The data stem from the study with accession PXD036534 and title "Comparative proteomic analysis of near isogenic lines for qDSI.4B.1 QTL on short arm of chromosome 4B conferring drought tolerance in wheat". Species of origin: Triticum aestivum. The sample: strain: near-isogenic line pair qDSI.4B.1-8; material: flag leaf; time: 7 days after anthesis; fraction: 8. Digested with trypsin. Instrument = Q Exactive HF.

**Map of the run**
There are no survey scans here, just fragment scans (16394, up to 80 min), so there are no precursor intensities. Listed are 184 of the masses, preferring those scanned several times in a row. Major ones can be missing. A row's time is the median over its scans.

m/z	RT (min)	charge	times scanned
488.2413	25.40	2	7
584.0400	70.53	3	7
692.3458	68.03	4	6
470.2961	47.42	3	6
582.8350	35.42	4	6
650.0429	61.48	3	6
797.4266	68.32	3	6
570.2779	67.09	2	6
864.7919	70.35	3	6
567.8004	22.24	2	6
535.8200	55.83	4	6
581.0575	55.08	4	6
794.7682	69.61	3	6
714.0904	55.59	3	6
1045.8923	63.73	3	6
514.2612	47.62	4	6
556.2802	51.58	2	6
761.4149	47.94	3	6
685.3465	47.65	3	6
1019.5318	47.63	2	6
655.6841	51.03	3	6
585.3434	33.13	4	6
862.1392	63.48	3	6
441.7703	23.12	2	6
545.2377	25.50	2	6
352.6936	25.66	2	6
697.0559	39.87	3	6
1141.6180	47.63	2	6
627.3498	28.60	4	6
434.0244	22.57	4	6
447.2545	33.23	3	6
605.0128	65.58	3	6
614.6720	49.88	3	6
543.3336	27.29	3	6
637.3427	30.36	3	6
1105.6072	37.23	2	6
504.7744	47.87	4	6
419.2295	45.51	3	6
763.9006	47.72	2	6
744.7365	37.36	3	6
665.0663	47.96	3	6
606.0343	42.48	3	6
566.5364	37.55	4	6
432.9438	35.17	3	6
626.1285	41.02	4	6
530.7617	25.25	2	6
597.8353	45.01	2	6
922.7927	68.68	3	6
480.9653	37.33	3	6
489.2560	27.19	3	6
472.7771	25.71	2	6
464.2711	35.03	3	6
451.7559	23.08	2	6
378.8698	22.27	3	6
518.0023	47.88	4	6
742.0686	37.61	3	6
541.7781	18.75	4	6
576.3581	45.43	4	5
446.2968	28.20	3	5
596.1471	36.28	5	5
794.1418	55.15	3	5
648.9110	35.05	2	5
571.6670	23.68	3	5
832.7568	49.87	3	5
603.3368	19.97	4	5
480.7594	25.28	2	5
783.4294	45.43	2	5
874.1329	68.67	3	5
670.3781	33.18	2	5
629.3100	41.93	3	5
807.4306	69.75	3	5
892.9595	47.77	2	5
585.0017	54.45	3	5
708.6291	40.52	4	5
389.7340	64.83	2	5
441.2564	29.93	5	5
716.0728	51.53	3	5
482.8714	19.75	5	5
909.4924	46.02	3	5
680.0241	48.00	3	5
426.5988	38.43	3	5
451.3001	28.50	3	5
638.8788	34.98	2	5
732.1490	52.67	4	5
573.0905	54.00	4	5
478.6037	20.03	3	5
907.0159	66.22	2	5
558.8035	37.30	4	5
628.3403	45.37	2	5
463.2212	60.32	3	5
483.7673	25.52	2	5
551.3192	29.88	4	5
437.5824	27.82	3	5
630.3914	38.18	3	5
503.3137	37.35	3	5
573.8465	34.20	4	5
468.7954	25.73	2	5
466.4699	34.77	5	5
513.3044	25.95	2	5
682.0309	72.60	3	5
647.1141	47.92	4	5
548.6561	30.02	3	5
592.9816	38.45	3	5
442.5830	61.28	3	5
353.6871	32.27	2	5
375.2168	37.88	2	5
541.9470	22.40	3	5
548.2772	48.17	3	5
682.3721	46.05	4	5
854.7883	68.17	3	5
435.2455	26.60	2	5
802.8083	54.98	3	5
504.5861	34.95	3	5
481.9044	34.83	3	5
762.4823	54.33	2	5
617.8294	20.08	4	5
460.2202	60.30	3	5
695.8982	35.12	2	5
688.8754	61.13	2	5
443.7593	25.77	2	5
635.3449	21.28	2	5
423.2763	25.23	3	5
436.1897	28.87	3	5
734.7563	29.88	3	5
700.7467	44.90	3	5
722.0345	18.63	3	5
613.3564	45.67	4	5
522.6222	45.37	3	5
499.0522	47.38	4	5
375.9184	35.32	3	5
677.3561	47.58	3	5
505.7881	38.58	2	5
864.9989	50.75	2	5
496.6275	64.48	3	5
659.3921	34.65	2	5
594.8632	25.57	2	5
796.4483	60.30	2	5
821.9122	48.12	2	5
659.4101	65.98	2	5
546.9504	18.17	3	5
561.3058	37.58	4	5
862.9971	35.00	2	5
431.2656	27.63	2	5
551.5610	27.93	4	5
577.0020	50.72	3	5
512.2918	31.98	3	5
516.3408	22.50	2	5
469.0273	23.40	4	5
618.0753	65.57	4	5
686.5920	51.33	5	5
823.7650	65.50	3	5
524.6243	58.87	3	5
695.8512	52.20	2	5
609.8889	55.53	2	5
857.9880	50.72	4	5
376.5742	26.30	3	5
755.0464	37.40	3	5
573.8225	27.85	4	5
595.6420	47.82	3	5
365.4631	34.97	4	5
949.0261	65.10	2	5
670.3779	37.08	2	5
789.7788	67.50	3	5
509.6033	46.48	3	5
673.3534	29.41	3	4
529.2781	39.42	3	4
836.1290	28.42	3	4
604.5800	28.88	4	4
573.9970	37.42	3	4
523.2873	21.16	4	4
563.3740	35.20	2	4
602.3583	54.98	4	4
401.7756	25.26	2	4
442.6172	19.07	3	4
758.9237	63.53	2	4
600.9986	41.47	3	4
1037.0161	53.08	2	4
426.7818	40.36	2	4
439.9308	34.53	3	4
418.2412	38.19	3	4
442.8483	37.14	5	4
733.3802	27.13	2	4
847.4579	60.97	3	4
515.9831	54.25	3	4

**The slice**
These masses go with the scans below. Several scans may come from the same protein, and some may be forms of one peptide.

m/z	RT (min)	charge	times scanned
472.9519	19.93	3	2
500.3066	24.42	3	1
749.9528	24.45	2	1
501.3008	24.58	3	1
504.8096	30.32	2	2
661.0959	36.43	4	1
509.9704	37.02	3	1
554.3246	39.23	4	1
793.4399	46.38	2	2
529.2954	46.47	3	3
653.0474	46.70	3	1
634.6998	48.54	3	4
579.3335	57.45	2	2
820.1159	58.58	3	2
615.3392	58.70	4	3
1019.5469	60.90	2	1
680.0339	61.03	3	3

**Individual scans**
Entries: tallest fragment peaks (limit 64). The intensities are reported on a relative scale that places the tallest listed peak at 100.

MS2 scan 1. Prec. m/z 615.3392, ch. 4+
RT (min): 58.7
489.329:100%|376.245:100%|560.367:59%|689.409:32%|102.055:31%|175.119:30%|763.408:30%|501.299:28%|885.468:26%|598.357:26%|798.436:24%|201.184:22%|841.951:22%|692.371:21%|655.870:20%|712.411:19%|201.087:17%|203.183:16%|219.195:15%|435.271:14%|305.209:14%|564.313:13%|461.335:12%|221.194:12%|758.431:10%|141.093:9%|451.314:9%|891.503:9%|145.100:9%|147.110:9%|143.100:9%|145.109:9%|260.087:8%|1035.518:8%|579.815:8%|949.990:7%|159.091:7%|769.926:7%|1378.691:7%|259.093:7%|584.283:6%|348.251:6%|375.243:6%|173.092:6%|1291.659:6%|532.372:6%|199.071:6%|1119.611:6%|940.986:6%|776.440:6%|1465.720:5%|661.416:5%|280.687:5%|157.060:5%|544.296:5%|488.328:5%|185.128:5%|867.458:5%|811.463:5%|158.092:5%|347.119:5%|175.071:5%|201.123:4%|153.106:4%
Assignment: [iTRAQ8plex]-ALAESSGDIDK[iTRAQ8plex]AQEFLR 0.99
From: Elongation factor Ts, mitochondrial (EFTS, A0A9R1KYH3)
Annotated peaks: E immonium 102.055, int SS-H2O 157.060, y1-NH3 158.092, int AE-CO 173.092, int SS 175.071, y1 175.119, int LA 185.128, int AE 201.087, int SGD 260.087, int SSGD 347.119, a1 348.251, b1 376.245, y3 435.271, a2 461.335, b2 489.329, a3 532.372, b3 560.367, y4 564.313, y7 2+ 598.357, y8 2+ 655.870, a4 661.416, b4 689.409, y5 692.371, y9 2+ 712.411, b5-H2O 758.431, y6 763.408, y10 2+ 769.926, b5 776.440, y11 2+ 798.436, y12 2+ 841.951, y13 2+ 885.468, y14-H2O 2+ 940.986, y14 2+ 949.990, b8 1035.518

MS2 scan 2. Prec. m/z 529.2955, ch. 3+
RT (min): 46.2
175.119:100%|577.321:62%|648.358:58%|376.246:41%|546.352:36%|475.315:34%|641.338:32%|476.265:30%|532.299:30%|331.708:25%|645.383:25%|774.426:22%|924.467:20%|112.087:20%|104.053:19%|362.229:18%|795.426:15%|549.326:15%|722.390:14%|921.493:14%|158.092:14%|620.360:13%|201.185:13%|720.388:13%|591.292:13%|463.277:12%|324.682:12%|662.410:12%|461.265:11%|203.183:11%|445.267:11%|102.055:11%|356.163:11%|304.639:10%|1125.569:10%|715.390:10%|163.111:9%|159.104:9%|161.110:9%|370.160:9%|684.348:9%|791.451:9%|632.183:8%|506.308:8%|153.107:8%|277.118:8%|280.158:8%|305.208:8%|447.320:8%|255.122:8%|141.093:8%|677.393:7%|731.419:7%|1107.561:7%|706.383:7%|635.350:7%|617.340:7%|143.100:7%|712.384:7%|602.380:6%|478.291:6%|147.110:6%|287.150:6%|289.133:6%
Assignment: [iTRAQ8plex]-GTNAFELAFRR 0.99
From: Elongation factor Ts, mitochondrial (EFTS, A0A9R1KYH3)
Annotated peaks: E immonium 102.055, R-NH3 immonium 112.087, y1-NH3 158.092, y1 175.119, int FE 277.118, y5 2+ 331.708, b1 362.229, b2-H2O 445.267, y3-NH3 461.265, b2 463.277, y3 478.291, y4-NH3 532.299, y4 549.326, b3 577.321, y5-NH3 645.383, b4 648.358, y5 662.410, b10 2+ 706.383, y6-NH3 774.426, y6 791.451, b5 795.426, y7-NH3 921.493, b6 924.467

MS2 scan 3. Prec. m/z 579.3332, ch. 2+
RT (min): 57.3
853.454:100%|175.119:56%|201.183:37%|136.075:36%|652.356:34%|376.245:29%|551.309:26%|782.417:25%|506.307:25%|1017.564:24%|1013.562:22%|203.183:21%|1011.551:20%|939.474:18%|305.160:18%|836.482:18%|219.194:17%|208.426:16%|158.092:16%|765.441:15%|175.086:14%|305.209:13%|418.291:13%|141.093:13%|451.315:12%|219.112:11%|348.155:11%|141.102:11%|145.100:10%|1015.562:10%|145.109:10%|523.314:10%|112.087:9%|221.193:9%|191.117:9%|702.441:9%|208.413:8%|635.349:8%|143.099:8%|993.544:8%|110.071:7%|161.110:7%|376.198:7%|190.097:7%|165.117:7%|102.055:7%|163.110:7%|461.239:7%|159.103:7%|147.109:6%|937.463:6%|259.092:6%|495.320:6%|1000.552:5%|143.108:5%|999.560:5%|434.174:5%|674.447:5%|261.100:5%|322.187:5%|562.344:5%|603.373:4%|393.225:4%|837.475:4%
Assignment: [iTRAQ8plex]-AFELAFR 0.99
From: Elongation factor Ts, mitochondrial (EFTS, A0A9R1KYH3)
Annotated peaks: E immonium 102.055, R-NH3 immonium 112.087, y1-NH3 158.092, y1 175.119, y2-NH3 305.160, y2 322.187, y3-NH3 376.198, b1 376.245, y3 393.225, int FELA 461.239, a2 495.320, y4 506.307, b2 523.314, y5 635.349, b3 652.356, b4 765.441, y6 782.417, b5 836.482

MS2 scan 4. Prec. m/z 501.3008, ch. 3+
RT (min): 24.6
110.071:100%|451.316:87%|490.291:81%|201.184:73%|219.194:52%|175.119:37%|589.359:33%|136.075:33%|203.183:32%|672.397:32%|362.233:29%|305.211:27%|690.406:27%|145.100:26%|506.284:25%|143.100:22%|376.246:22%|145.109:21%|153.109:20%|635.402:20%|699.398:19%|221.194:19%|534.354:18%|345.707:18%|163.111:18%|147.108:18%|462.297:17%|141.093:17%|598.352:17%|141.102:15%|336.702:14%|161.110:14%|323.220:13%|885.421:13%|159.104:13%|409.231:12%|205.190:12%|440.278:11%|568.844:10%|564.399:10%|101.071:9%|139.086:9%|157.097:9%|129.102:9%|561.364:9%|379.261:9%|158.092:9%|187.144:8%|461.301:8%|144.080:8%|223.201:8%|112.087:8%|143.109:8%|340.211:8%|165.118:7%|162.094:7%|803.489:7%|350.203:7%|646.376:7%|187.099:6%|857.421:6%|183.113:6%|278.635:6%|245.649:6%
Assignment: [iTRAQ8plex]-GQVTLTM[Oxidation]K[iTRAQ8plex] 0.99
From: Elongation factor Ts, mitochondrial (EFTS, A0A9R1KYH3)
Annotated peaks: Q immonium 101.071, tag ion 305.211, y3 2+ 350.203, b1 362.233, y1 451.316, a2 462.297, b2 490.291, y2-CH4SO 534.354, a3 561.364, b3 589.359, y2 598.352, y3-CH4SO 635.402, b4-H2O 672.397, b4 690.406, y3 699.398, b5 803.489

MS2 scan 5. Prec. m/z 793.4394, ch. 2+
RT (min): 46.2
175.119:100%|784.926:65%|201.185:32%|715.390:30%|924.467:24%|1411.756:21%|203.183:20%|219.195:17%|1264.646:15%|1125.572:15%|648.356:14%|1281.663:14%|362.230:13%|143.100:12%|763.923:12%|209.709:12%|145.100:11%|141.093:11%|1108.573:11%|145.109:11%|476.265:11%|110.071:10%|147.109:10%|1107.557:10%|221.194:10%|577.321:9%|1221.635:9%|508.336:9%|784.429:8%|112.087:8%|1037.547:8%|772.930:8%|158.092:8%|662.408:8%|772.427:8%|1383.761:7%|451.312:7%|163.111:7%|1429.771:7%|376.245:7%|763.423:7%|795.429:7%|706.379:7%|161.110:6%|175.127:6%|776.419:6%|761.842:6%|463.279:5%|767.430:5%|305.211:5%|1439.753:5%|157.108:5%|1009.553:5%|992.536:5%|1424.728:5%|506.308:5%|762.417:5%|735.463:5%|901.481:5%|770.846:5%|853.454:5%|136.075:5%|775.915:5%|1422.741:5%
Same neutral mass as scan 2, in a different charge state and at about the same time. Shared peaks include that scan's b2, b3, b4, b5, b6, b10 2+, y1 and y5.
Assignment: [iTRAQ8plex]-GTNAFELAFRR 0.99
From: Elongation factor Ts, mitochondrial (EFTS, A0A9R1KYH3)
Annotated peaks: R-NH3 immonium 112.087, y1-H2O 157.108, y1-NH3 158.092, y1 175.119, tag ion 305.211, b1 362.230, b2 463.279, b3 577.321, b4 648.356, y5 662.408, b10 2+ 706.379, a5 767.430, precursor-H2O 2+ 784.429, precursor-NH3 2+ 784.926, b5 795.429, b6 924.467, y8-NH3 992.536, y8 1009.553, b7 1037.547, b8 1108.573, a10 1383.761, b10 1411.756

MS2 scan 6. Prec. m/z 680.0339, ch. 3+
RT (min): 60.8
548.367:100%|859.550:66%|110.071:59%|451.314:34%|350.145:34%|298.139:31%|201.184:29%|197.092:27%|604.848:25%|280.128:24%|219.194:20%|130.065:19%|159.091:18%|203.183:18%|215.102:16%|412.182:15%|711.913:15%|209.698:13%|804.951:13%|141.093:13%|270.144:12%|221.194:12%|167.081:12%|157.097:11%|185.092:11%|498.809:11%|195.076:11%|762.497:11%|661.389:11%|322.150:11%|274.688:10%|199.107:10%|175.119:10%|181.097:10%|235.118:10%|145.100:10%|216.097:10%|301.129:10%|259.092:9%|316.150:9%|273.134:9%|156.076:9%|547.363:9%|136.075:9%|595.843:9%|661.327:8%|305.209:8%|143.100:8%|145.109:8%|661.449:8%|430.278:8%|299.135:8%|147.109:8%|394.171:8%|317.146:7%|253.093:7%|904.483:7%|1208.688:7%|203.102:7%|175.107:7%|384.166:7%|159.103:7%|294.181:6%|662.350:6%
Assignment: [Acetyl]-ATTNWTLPDHPTLPK[iTRAQ8plex] 0.99
From: phosphoglycerate mutase (2,3-diphosphoglycerate-independent) (LOC123071196, A0A9R1JVQ3)
Annotated peaks: H immonium 110.071, W immonium 159.091, int TT-CO 175.107, int PT-H2O 181.097, int TT-H2O 185.092, b2-H2O 197.092, int PT 199.107, int TT 203.102, b2 215.102, int TN 216.097, int HP 235.118, int DH 253.093, int NW-CO 273.134, y2 2+ 274.688, b3-H2O 298.139, int TTN-H2O 299.135, int NW 301.129, tag ion 305.209, b3 316.150, int TTN 317.146, int PDH 350.145, b4-H2O 412.182, y5 2+ 430.278, y1 451.314, y6 2+ 498.809, y2 548.367, y8-H2O 2+ 595.843, y8 2+ 604.848, int PDHPTL 661.327, y9 2+ 661.389, y3 661.449, y10 2+ 711.913, y4 762.497, y11 2+ 804.951, y5 859.550, y8 1208.688

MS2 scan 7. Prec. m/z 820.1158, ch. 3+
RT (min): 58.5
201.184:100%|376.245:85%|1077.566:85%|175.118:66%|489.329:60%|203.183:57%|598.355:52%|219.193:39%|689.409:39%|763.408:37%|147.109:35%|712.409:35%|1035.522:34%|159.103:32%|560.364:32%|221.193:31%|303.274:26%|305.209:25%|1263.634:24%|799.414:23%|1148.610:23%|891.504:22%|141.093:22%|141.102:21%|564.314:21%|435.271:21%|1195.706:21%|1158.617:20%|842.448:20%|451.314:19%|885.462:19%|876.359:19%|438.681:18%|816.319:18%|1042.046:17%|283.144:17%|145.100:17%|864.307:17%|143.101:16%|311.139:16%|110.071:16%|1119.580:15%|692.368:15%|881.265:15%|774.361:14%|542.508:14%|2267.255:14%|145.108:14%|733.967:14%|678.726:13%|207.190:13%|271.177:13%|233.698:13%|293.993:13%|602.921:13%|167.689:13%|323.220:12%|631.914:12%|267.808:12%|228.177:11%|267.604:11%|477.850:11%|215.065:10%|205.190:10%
Same neutral mass as scan 1, in a different charge state and at about the same time. The peaks in common include that scan's y1, y3, y4, y5, y6, y7 2+, y9 2+ and y13 2+.
Assignment: [iTRAQ8plex]-ALAESSGDIDK[iTRAQ8plex]AQEFLR 0.99
From: Elongation factor Ts, mitochondrial (EFTS, A0A9R1KYH3)
Annotated peaks: y1 175.118, y2-NH3 271.177, tag ion 305.209, b1 376.245, y3 435.271, b2 489.329, b3 560.364, y4 564.314, y7 2+ 598.355, b4 689.409, y5 692.368, y9 2+ 712.409, y6 763.408, y13 2+ 885.462, b8 1035.522, y16 2+ 1042.046, b15-NH3 2+ 1077.566, b9 1148.610, y7 1195.706, b10 1263.634

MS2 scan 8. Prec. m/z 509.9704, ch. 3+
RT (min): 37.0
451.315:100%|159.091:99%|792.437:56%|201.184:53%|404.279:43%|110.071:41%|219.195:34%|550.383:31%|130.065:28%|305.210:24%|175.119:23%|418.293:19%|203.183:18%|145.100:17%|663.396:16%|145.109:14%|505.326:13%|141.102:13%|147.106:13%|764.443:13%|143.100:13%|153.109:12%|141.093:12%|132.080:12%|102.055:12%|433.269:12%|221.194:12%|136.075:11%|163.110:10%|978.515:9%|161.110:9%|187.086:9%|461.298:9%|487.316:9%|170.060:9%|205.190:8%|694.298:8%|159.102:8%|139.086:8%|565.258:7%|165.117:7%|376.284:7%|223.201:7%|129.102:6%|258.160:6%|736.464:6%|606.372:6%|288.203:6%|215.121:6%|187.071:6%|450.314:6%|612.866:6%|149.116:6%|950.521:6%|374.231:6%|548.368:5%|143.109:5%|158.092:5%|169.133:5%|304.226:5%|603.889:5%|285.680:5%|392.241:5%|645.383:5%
Assignment: [iTRAQ8plex]-VTTGEWVK[iTRAQ8plex] 0.99
From: Elongation factor Ts, mitochondrial (EFTS, A0A9R1KYH3)
Annotated peaks: E immonium 102.055, W immonium 159.091, tag ion 305.210, a1 376.284, b1 404.279, y1 451.315, b2-H2O 487.316, b2 505.326, y2 550.383, b3 606.372, b4-H2O 645.383, b4 663.396, y3 736.464, a5 764.443, b5 792.437, a6 950.521, b6 978.515

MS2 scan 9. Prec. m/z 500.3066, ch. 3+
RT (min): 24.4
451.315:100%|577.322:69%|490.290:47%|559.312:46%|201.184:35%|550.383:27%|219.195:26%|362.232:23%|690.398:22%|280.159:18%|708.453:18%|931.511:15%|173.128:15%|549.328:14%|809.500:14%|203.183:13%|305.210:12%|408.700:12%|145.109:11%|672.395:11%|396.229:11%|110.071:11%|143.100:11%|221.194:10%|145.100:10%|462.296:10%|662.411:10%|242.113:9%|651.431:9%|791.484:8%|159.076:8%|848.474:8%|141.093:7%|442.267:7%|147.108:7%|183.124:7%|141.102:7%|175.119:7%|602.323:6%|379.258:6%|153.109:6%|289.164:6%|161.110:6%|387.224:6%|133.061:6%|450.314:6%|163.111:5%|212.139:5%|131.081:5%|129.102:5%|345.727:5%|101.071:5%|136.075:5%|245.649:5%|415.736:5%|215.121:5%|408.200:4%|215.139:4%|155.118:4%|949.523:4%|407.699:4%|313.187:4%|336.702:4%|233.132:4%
Assignment: [iTRAQ8plex]-GQSLTGTVK[iTRAQ8plex] 0.99
From: Elongation factor Ts, mitochondrial (EFTS, A0A9R1KYH3)
Annotated peaks: Q immonium 101.071, int TG-CO 131.081, int TG 159.076, int LT 215.139, tag ion 305.210, y4-H2O 2+ 345.727, b1 362.232, y1 451.315, a2 462.296, b2 490.290, a3 549.328, y2 550.383, b3-H2O 559.312, b3 577.322, y3 651.431, b4-H2O 672.395, y4 708.453, y5-H2O 791.484, y5 809.500, b6 848.474, b7-H2O 931.511, b7 949.523

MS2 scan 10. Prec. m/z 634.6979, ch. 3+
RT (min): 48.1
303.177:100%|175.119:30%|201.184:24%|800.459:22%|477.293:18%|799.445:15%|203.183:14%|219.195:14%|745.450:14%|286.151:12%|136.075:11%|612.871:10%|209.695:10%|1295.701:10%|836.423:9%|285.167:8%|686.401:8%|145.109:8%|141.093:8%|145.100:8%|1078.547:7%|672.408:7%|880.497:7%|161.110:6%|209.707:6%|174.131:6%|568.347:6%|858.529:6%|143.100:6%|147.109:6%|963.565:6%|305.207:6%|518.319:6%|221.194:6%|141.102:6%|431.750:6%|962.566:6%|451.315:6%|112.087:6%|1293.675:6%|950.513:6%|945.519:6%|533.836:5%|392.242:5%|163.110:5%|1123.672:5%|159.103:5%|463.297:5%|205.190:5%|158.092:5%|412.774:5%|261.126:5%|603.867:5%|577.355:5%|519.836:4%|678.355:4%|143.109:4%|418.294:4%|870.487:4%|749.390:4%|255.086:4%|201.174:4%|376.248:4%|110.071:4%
Assignment: [iTRAQ8plex]-SK[iTRAQ8plex]EISAFLDQR 0.99
From: Elongation factor Ts, mitochondrial (EFTS, A0A9R1KYH3)
Annotated peaks: R-NH3 immonium 112.087, y1-NH3 158.092, y1 175.119, y2-H2O 285.167, y2-NH3 286.151, y2 303.177, b1 392.242, b2 2+ 412.774, b3 2+ 477.293, b4 2+ 533.836, b5-H2O 2+ 568.347, b5 2+ 577.355, b6-H2O 2+ 603.867, b6 2+ 612.871, y5 678.355, b7 2+ 686.401, y6 749.390, b9 2+ 800.459, y7 836.423, y9 1078.547

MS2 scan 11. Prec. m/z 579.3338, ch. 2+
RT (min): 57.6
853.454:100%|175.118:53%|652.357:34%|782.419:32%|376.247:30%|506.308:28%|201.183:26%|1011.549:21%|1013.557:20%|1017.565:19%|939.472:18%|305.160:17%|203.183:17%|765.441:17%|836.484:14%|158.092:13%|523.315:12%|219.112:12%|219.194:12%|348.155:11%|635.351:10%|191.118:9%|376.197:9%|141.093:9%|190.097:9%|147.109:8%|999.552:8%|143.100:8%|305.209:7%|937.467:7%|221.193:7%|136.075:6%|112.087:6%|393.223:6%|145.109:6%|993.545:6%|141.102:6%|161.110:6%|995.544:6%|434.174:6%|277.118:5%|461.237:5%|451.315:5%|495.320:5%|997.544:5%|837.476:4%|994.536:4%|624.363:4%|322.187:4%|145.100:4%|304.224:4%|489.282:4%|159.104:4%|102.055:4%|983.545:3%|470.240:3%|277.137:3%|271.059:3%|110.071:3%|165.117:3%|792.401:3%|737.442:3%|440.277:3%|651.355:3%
Same precursor as scan 3 and at about the same time. Shared peaks include that scan's b4, b5, y1, y2, y3, y4, y5 and y6.
Assignment: [iTRAQ8plex]-AFELAFR 0.99
From: Elongation factor Ts, mitochondrial (EFTS, A0A9R1KYH3)
Annotated peaks: E immonium 102.055, R-NH3 immonium 112.087, y1-NH3 158.092, y1 175.118, int AF-CO 191.118, int AF 219.112, int FE 277.118, y2-NH3 305.160, tag ion 305.209, y2 322.187, y3-NH3 376.197, b1 376.247, y3 393.223, int FELA 461.237, y4-NH3 489.282, a2 495.320, y4 506.308, b2 523.315, a3 624.363, y5 635.351, b3 652.357, b4 765.441, y6 782.419, b5 836.484, b6 983.545

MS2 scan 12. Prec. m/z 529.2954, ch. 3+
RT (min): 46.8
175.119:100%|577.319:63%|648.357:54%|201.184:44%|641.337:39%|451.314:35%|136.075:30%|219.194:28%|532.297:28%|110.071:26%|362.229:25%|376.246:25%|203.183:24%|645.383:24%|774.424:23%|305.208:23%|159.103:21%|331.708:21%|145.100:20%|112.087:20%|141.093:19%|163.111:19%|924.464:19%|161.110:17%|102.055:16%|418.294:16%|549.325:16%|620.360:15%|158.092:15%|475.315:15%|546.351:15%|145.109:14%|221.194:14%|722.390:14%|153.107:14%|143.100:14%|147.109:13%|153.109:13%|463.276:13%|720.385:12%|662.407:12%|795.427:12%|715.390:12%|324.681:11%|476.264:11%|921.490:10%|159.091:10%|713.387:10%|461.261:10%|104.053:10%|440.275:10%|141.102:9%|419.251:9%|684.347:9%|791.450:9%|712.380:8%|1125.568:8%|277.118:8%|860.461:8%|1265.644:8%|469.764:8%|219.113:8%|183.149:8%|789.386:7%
The same neutral mass as scan 5, at another charge. The peaks in common include scan 5's b1, b2, b3, b4, b5, b6, y1 and y5.
Assignment: [iTRAQ8plex]-GTNAFELAFRR 0.99
From: Elongation factor Ts, mitochondrial (EFTS, A0A9R1KYH3)
Annotated peaks: E immonium 102.055, R-NH3 immonium 112.087, y1-NH3 158.092, y1 175.119, y5 2+ 331.708, b1 362.229, y3-NH3 461.261, b2 463.276, y7 2+ 469.764, y4-NH3 532.297, y4 549.325, b3 577.319, a4 620.360, y5-NH3 645.383, b4 648.357, y5 662.407, y6-NH3 774.424, y6 791.450, b5 795.427, y7-NH3 921.490, b6 924.464

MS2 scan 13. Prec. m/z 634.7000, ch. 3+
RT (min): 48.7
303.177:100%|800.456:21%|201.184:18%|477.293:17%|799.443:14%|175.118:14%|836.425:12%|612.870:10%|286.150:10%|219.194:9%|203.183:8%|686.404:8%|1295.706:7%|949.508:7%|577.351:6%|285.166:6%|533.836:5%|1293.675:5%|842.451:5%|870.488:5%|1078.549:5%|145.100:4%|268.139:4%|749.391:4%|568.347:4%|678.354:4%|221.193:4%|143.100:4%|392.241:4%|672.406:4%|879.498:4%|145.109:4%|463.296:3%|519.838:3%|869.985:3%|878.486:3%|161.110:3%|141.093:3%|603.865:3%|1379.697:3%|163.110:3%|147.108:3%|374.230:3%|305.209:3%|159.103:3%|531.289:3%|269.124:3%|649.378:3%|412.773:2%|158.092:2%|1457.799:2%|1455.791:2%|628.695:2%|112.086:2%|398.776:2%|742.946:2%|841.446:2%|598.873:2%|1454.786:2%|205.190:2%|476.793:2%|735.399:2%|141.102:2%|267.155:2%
Same precursor as scan 10. Shared peaks include that scan's b7 2+, b9 2+, y1, y2, y5, y6, y7 and y9.
Assignment: [iTRAQ8plex]-SK[iTRAQ8plex]EISAFLDQR 0.99
From: Elongation factor Ts, mitochondrial (EFTS, A0A9R1KYH3)
Annotated peaks: R-NH3 immonium 112.086, y1-NH3 158.092, y1 175.118, y2-H2O 285.166, y2-NH3 286.150, y2 303.177, tag ion 305.209, b1 392.241, b2 2+ 412.773, b3 2+ 477.293, y4 531.289, b4 2+ 533.836, b5-H2O 2+ 568.347, b5 2+ 577.351, b6-H2O 2+ 603.865, b6 2+ 612.870, precursor-H2O 3+ 628.695, y5 678.354, b7 2+ 686.404, b8 2+ 742.946, y6 749.391, b9 2+ 800.456, y7 836.425, y8 949.508, y9 1078.549

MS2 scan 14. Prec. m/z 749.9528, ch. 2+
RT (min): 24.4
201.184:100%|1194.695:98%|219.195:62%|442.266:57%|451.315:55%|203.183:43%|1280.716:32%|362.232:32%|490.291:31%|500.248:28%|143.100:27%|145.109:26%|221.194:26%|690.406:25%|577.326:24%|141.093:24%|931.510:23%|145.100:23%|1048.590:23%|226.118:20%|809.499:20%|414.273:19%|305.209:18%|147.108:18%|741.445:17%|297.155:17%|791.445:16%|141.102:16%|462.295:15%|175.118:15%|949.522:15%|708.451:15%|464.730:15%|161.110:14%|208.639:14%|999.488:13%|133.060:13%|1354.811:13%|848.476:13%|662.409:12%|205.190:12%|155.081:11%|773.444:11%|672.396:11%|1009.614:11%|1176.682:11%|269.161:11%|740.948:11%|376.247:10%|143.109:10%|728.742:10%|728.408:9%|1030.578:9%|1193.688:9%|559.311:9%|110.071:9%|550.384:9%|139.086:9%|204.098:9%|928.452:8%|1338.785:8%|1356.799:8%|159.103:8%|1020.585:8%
Same neutral mass as scan 9, at another charge and at about the same time. The peaks in common include that scan's b2, b3, b6, b7, y1, y2, y4 and y5.
Assignment: [iTRAQ8plex]-GQSLTGTVK[iTRAQ8plex] 0.99
From: Elongation factor Ts, mitochondrial (EFTS, A0A9R1KYH3)
Annotated peaks: tag ion 305.209, b1 362.232, y1 451.315, a2 462.295, b2 490.291, y2 550.384, b3-H2O 559.311, b3 577.326, a4 662.409, b4-H2O 672.396, b4 690.406, y4 708.451, precursor-H2O 2+ 740.948, precursor-NH3 2+ 741.445, b5-H2O 773.444, b5 791.445, y5 809.499, b6 848.476, b7-H2O 931.510, b7 949.522, y7 1009.614, b8-H2O 1030.578, b8 1048.590

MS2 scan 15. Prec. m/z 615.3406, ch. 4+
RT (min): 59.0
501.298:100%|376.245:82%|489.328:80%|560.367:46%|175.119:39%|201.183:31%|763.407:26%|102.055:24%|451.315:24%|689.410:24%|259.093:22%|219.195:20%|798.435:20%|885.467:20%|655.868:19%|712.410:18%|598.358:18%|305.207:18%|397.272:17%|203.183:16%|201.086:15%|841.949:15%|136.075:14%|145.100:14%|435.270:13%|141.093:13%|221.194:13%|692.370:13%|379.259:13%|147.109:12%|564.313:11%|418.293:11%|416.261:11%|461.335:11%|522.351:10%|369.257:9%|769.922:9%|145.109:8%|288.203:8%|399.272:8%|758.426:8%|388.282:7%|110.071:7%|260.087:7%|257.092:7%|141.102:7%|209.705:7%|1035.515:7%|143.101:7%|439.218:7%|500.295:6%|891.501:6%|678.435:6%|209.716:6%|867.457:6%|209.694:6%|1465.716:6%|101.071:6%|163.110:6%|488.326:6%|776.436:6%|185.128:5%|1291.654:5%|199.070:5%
The same precursor as scan 1 and at about the same time. Shared peaks include scan 1's y6, y7 2+, y8 2+, y9 2+, y10 2+, y11 2+, y12 2+ and y13 2+.
Assignment: [iTRAQ8plex]-ALAESSGDIDK[iTRAQ8plex]AQEFLR 0.99
From: Elongation factor Ts, mitochondrial (EFTS, A0A9R1KYH3)
Annotated peaks: Q immonium 101.071, E immonium 102.055, y1 175.119, int LA 185.128, int AE 201.086, int SGD 260.087, y2 288.203, b1 376.245, y3 435.270, a2 461.335, b2 489.328, b3 560.367, y4 564.313, y7 2+ 598.358, y8 2+ 655.868, b4 689.410, y5 692.370, y9 2+ 712.410, b5-H2O 758.426, y6 763.407, y10 2+ 769.922, b5 776.436, y11 2+ 798.435, y12 2+ 841.949, y13 2+ 885.467, b8 1035.515

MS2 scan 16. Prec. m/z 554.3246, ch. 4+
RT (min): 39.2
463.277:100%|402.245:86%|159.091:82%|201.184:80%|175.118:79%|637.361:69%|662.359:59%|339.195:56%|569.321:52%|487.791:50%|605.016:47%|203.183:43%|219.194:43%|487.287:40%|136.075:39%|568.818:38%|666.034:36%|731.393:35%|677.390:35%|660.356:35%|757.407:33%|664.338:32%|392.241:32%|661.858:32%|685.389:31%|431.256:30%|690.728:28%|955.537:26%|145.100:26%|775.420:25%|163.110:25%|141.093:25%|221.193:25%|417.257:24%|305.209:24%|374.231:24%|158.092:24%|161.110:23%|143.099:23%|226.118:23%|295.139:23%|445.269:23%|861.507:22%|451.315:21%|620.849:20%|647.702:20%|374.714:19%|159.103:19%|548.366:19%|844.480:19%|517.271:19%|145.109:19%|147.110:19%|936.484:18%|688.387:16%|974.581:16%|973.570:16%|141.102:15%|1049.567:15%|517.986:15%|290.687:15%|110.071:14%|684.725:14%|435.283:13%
Assignment: [iTRAQ8plex]-TRDAILSGK[iTRAQ8plex]FDQVR 0.99
From: phosphoglycerate mutase (2,3-diphosphoglycerate-independent) (LOC123071196, A0A9R1JVQ3)
Annotated peaks: y1-NH3 158.092, y1 175.118, tag ion 305.209, b3 2+ 339.195, b4 2+ 374.714, y3 402.245, b5 2+ 431.256, y4 517.271, y7-NH3 2+ 568.818, y7-NH3 2+ isotope 569.321, b11 3+ 605.016, y8 2+ 620.849, b12 3+ 647.702, b3-NH3 660.356, y5 664.338, b3 677.390, b4-NH3 731.393, b5-NH3 844.480, b5 861.507, b6 974.581

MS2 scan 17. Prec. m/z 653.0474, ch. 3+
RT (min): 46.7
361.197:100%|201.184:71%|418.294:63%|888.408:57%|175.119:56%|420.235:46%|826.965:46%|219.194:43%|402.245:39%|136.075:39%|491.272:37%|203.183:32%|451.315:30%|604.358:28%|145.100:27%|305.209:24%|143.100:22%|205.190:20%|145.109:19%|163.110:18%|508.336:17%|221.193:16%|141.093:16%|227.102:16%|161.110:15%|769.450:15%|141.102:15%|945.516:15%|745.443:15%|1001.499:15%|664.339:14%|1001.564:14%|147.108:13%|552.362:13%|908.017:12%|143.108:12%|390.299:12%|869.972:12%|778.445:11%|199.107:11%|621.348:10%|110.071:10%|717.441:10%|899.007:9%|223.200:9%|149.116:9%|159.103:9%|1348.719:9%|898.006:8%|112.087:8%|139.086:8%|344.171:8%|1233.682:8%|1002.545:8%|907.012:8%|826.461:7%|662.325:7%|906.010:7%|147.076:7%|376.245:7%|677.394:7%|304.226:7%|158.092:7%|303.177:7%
Relative to scan 16, the neutral mass is about 257.15 Da lighter. Recurring here: that scan's y1, y3 and y5. Shifted by that mass: scan 16's b3 to 420.235 (b1 here), b5 to 604.358 (b3 here), b6 to 717.441 (b4 here).
Assignment: [iTRAQ8plex]-DAILSGK[iTRAQ8plex]FDQVR 0.99
From: phosphoglycerate mutase (2,3-diphosphoglycerate-independent) (LOC123071196, A0A9R1JVQ3)
Annotated peaks: R-NH3 immonium 112.087, y1-NH3 158.092, y1 175.119, tag ion 305.209, y3 402.245, b1 420.235, b2 491.272, b3 604.358, y5 664.339, y9 2+ 677.394, b4 717.441, y11 2+ 769.450, b9 2+ 778.445

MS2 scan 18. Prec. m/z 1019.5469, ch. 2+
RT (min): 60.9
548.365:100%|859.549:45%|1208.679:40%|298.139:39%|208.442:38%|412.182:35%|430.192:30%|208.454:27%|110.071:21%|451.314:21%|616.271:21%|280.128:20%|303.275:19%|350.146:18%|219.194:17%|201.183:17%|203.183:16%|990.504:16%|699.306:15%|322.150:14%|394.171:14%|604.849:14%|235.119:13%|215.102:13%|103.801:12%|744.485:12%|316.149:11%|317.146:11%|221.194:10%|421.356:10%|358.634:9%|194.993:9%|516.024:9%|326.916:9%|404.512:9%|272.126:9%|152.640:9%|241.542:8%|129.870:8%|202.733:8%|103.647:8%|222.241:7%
Same neutral mass as scan 6, at another charge and at about the same time. Recurring here: that scan's b2, b3, y1, y2, y5, y8 and y8 2+.
Assignment: [Acetyl]-ATTNWTLPDHPTLPK[iTRAQ8plex] 0.99
From: phosphoglycerate mutase (2,3-diphosphoglycerate-independent) (LOC123071196, A0A9R1JVQ3)
Annotated peaks: H immonium 110.071, b2 215.102, int HP 235.119, b3-H2O 298.139, b3 316.149, int TTN 317.146, int PDH 350.146, b4-H2O 412.182, b4 430.192, y1 451.314, y2 548.365, y8 2+ 604.849, b5 616.271, b6-H2O 699.306, y4-H2O 744.485, y5 859.549, y8 1208.679

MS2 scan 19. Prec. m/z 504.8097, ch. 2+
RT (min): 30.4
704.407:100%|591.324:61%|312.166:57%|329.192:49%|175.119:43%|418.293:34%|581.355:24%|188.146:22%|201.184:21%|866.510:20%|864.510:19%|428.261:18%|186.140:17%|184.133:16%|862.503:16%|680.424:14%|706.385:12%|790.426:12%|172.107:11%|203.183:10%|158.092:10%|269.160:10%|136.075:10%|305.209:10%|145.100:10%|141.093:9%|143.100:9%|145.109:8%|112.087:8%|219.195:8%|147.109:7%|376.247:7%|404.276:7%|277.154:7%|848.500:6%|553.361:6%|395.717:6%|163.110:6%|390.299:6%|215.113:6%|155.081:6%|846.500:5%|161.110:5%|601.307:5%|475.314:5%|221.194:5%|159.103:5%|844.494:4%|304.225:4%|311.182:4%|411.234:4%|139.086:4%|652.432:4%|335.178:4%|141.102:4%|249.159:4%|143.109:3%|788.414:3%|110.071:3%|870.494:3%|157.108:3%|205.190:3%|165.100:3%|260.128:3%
Assignment: no confident match

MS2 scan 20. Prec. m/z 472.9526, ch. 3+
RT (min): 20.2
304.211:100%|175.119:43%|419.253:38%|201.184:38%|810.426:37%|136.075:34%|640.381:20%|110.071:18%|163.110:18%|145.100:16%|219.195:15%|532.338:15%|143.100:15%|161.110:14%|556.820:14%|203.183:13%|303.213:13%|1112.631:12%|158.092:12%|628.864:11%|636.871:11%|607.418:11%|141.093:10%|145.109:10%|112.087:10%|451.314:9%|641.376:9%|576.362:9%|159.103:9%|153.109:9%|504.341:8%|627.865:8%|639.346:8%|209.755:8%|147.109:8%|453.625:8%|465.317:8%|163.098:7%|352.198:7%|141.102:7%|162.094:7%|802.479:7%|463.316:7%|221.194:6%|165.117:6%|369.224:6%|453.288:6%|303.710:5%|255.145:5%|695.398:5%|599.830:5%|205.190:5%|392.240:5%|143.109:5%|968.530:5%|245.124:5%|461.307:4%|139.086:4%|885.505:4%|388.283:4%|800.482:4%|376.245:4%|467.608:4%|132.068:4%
Assignment: [iTRAQ8plex]-AFTADK[iTRAQ8plex]R 0.30
From: Clp R domain-containing protein (CFC21_082870, A0A9R1I897), if the peptide is right
Annotated peaks: R-NH3 immonium 112.087, y1-NH3 158.092, y1 175.119, y2 2+ 304.211, b1 376.245, y2 607.418, b4 695.398, b5 810.426

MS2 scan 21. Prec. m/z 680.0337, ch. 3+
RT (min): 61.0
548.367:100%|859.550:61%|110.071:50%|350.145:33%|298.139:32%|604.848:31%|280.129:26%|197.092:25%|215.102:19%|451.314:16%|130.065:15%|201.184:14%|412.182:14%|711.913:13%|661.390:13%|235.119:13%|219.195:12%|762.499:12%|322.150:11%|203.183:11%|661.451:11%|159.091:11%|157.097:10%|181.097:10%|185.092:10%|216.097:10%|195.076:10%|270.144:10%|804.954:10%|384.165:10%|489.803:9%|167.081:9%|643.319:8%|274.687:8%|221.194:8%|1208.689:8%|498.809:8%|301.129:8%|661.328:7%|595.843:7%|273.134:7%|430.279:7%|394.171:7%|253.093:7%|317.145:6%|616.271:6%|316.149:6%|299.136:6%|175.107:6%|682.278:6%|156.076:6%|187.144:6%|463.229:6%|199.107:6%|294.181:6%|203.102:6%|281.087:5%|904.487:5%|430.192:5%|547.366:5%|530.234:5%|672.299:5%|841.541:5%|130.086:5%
The same neutral mass as scan 18, in a different charge state and at about the same time. Recurring here: that scan's b3, b4, b5, y1, y2, y5, y8 and y8 2+.
Assignment: [Acetyl]-ATTNWTLPDHPTLPK[iTRAQ8plex] 0.99
From: phosphoglycerate mutase (2,3-diphosphoglycerate-independent) (LOC123071196, A0A9R1JVQ3)
Annotated peaks: H immonium 110.071, W immonium 159.091, int TT-CO 175.107, int PT-H2O 181.097, int TT-H2O 185.092, b2-H2O 197.092, int PT 199.107, int TT 203.102, b2 215.102, int TN 216.097, int HP 235.119, int DH 253.093, int NW-CO 273.134, y2 2+ 274.687, b3-H2O 298.139, int TTN-H2O 299.136, int NW 301.129, b3 316.149, int TTN 317.145, int PDH 350.145, b4-H2O 412.182, b4 430.192, y5 2+ 430.279, y1 451.314, int LPDH 463.229, y6-H2O 2+ 489.803, y6 2+ 498.809, y2 548.367, y8-H2O 2+ 595.843, y8 2+ 604.848, b5 616.271, int PDHPTL 661.328, y9 2+ 661.390, y3 661.451, y10 2+ 711.913, y4 762.499, y11 2+ 804.954, y5-H2O 841.541, y5 859.550, y8 1208.689

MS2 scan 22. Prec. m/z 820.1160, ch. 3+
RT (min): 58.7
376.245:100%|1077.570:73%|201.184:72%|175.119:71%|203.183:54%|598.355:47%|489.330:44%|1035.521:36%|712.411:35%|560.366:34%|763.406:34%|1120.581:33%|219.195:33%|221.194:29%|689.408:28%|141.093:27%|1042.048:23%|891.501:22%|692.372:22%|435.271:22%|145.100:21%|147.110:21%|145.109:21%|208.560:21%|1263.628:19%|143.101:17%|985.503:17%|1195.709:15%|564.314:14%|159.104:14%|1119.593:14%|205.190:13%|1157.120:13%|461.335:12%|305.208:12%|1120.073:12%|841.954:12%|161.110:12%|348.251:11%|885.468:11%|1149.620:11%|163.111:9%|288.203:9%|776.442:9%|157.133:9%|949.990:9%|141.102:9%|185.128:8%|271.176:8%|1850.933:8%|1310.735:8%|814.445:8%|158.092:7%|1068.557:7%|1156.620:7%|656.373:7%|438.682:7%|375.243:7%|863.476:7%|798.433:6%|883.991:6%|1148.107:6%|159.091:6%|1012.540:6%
The same precursor as scan 7 and at about the same time. The peaks in common include scan 7's y4, y5, y6, y7, y7 2+, y9 2+, y13 2+ and y16 2+.
Assignment: [iTRAQ8plex]-ALAESSGDIDK[iTRAQ8plex]AQEFLR 0.99
From: Elongation factor Ts, mitochondrial (EFTS, A0A9R1KYH3)
Annotated peaks: int LA-CO 157.133, y1-NH3 158.092, y1 175.119, int LA 185.128, y2-NH3 271.176, y2 288.203, a1 348.251, b1 376.245, y3 435.271, a2 461.335, b2 489.330, b3 560.366, y4 564.314, y7 2+ 598.355, b4 689.408, y5 692.372, y9 2+ 712.411, y6 763.406, b5 776.442, y11 2+ 798.433, precursor-NH3 3+ 814.445, y12 2+ 841.954, b6 863.476, b12 2+ 883.991, y13 2+ 885.468, y14 2+ 949.990, y15 2+ 985.503, b14 2+ 1012.540, b8 1035.521, y16 2+ 1042.048, b15-NH3 2+ 1077.570, y7 1195.709, b10 1263.628, y8 1310.735

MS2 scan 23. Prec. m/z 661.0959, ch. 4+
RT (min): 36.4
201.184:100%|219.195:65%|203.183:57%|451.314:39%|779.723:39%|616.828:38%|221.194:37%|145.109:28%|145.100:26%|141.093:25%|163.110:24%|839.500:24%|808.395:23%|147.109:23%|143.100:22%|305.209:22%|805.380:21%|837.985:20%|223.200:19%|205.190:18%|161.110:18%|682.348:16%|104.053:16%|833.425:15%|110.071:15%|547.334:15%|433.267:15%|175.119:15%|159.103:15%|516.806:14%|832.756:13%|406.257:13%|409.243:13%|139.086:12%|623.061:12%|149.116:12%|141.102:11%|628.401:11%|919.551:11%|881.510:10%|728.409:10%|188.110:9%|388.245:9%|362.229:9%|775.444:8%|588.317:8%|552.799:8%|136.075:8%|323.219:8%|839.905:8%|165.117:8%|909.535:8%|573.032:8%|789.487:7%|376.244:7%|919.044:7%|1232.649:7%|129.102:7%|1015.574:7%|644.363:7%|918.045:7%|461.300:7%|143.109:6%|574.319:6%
Assignment: [iTRAQ8plex]-QLRDETGAGMMDC[Methylthio]K[iTRAQ8plex]K[iTRAQ8plex] 0.99
From: Elongation factor Ts, mitochondrial (EFTS, A0A9R1KYH3)
Annotated peaks: M immonium 104.053, tag ion 305.209, b4 2+ 409.243, b1 433.267, y1 451.314, y3 2+ 516.806, b7 2+ 552.799, y4 2+ 574.319, b8 2+ 588.317, b9 2+ 616.828, b10 2+ 682.348, b12 2+ 805.380, y10-NH3 2+ 839.905, y3-NH3 1015.574, b9 1232.649

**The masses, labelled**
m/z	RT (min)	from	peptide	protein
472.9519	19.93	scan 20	[iTRAQ8plex]-AFTADK[iTRAQ8plex]R (only a guess)	Clp R domain-containing protein (A0A9R1I897), if the peptide is right
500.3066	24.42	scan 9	[iTRAQ8plex]-GQSLTGTVK[iTRAQ8plex]	EFTS
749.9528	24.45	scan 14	[iTRAQ8plex]-GQSLTGTVK[iTRAQ8plex]	EFTS
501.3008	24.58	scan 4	[iTRAQ8plex]-GQVTLTM[Oxidation]K[iTRAQ8plex]	EFTS
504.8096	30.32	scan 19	unlabelled	-
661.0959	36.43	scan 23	[iTRAQ8plex]-QLRDETGAGMMDC[Methylthio]K[iTRAQ8plex]K[iTRAQ8plex]	EFTS
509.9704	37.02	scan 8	[iTRAQ8plex]-VTTGEWVK[iTRAQ8plex]	EFTS
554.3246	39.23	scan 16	[iTRAQ8plex]-TRDAILSGK[iTRAQ8plex]FDQVR	phosphoglycerate mutase (2,3-diphosphoglycerate-independent) (A0A9R1JVQ3)
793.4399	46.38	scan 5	[iTRAQ8plex]-GTNAFELAFRR	EFTS
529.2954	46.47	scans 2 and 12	[iTRAQ8plex]-GTNAFELAFRR	EFTS
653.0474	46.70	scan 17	[iTRAQ8plex]-DAILSGK[iTRAQ8plex]FDQVR	phosphoglycerate mutase (2,3-diphosphoglycerate-independent) (A0A9R1JVQ3)
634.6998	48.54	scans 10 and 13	[iTRAQ8plex]-SK[iTRAQ8plex]EISAFLDQR	EFTS
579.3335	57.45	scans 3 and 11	[iTRAQ8plex]-AFELAFR	EFTS
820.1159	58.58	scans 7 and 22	[iTRAQ8plex]-ALAESSGDIDK[iTRAQ8plex]AQEFLR	EFTS
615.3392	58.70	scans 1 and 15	[iTRAQ8plex]-ALAESSGDIDK[iTRAQ8plex]AQEFLR	EFTS
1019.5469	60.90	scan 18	[Acetyl]-ATTNWTLPDHPTLPK[iTRAQ8plex]	phosphoglycerate mutase (2,3-diphosphoglycerate-independent) (A0A9R1JVQ3)
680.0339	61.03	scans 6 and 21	[Acetyl]-ATTNWTLPDHPTLPK[iTRAQ8plex]	phosphoglycerate mutase (2,3-diphosphoglycerate-independent) (A0A9R1JVQ3)

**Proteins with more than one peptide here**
- Scans 1, 2, 3, 4, 5, 7, 8, 9, 10, 11, 12, 13, 14, 15, 22 and 23: 8 peptides of Elongation factor Ts, mitochondrial (EFTS, A0A9R1KYH3). These scans cover residues 257-265, 318-325, 348-369, 558-574, 701-708 and 784-798 of its 1007 residues.
- Scans 6, 16, 17, 18 and 21: 3 peptides of phosphoglycerate mutase (2,3-diphosphoglycerate-independent) (LOC123071196, A0A9R1JVQ3). These scans cover residues 2-16 and 408-421 of its 557 residues.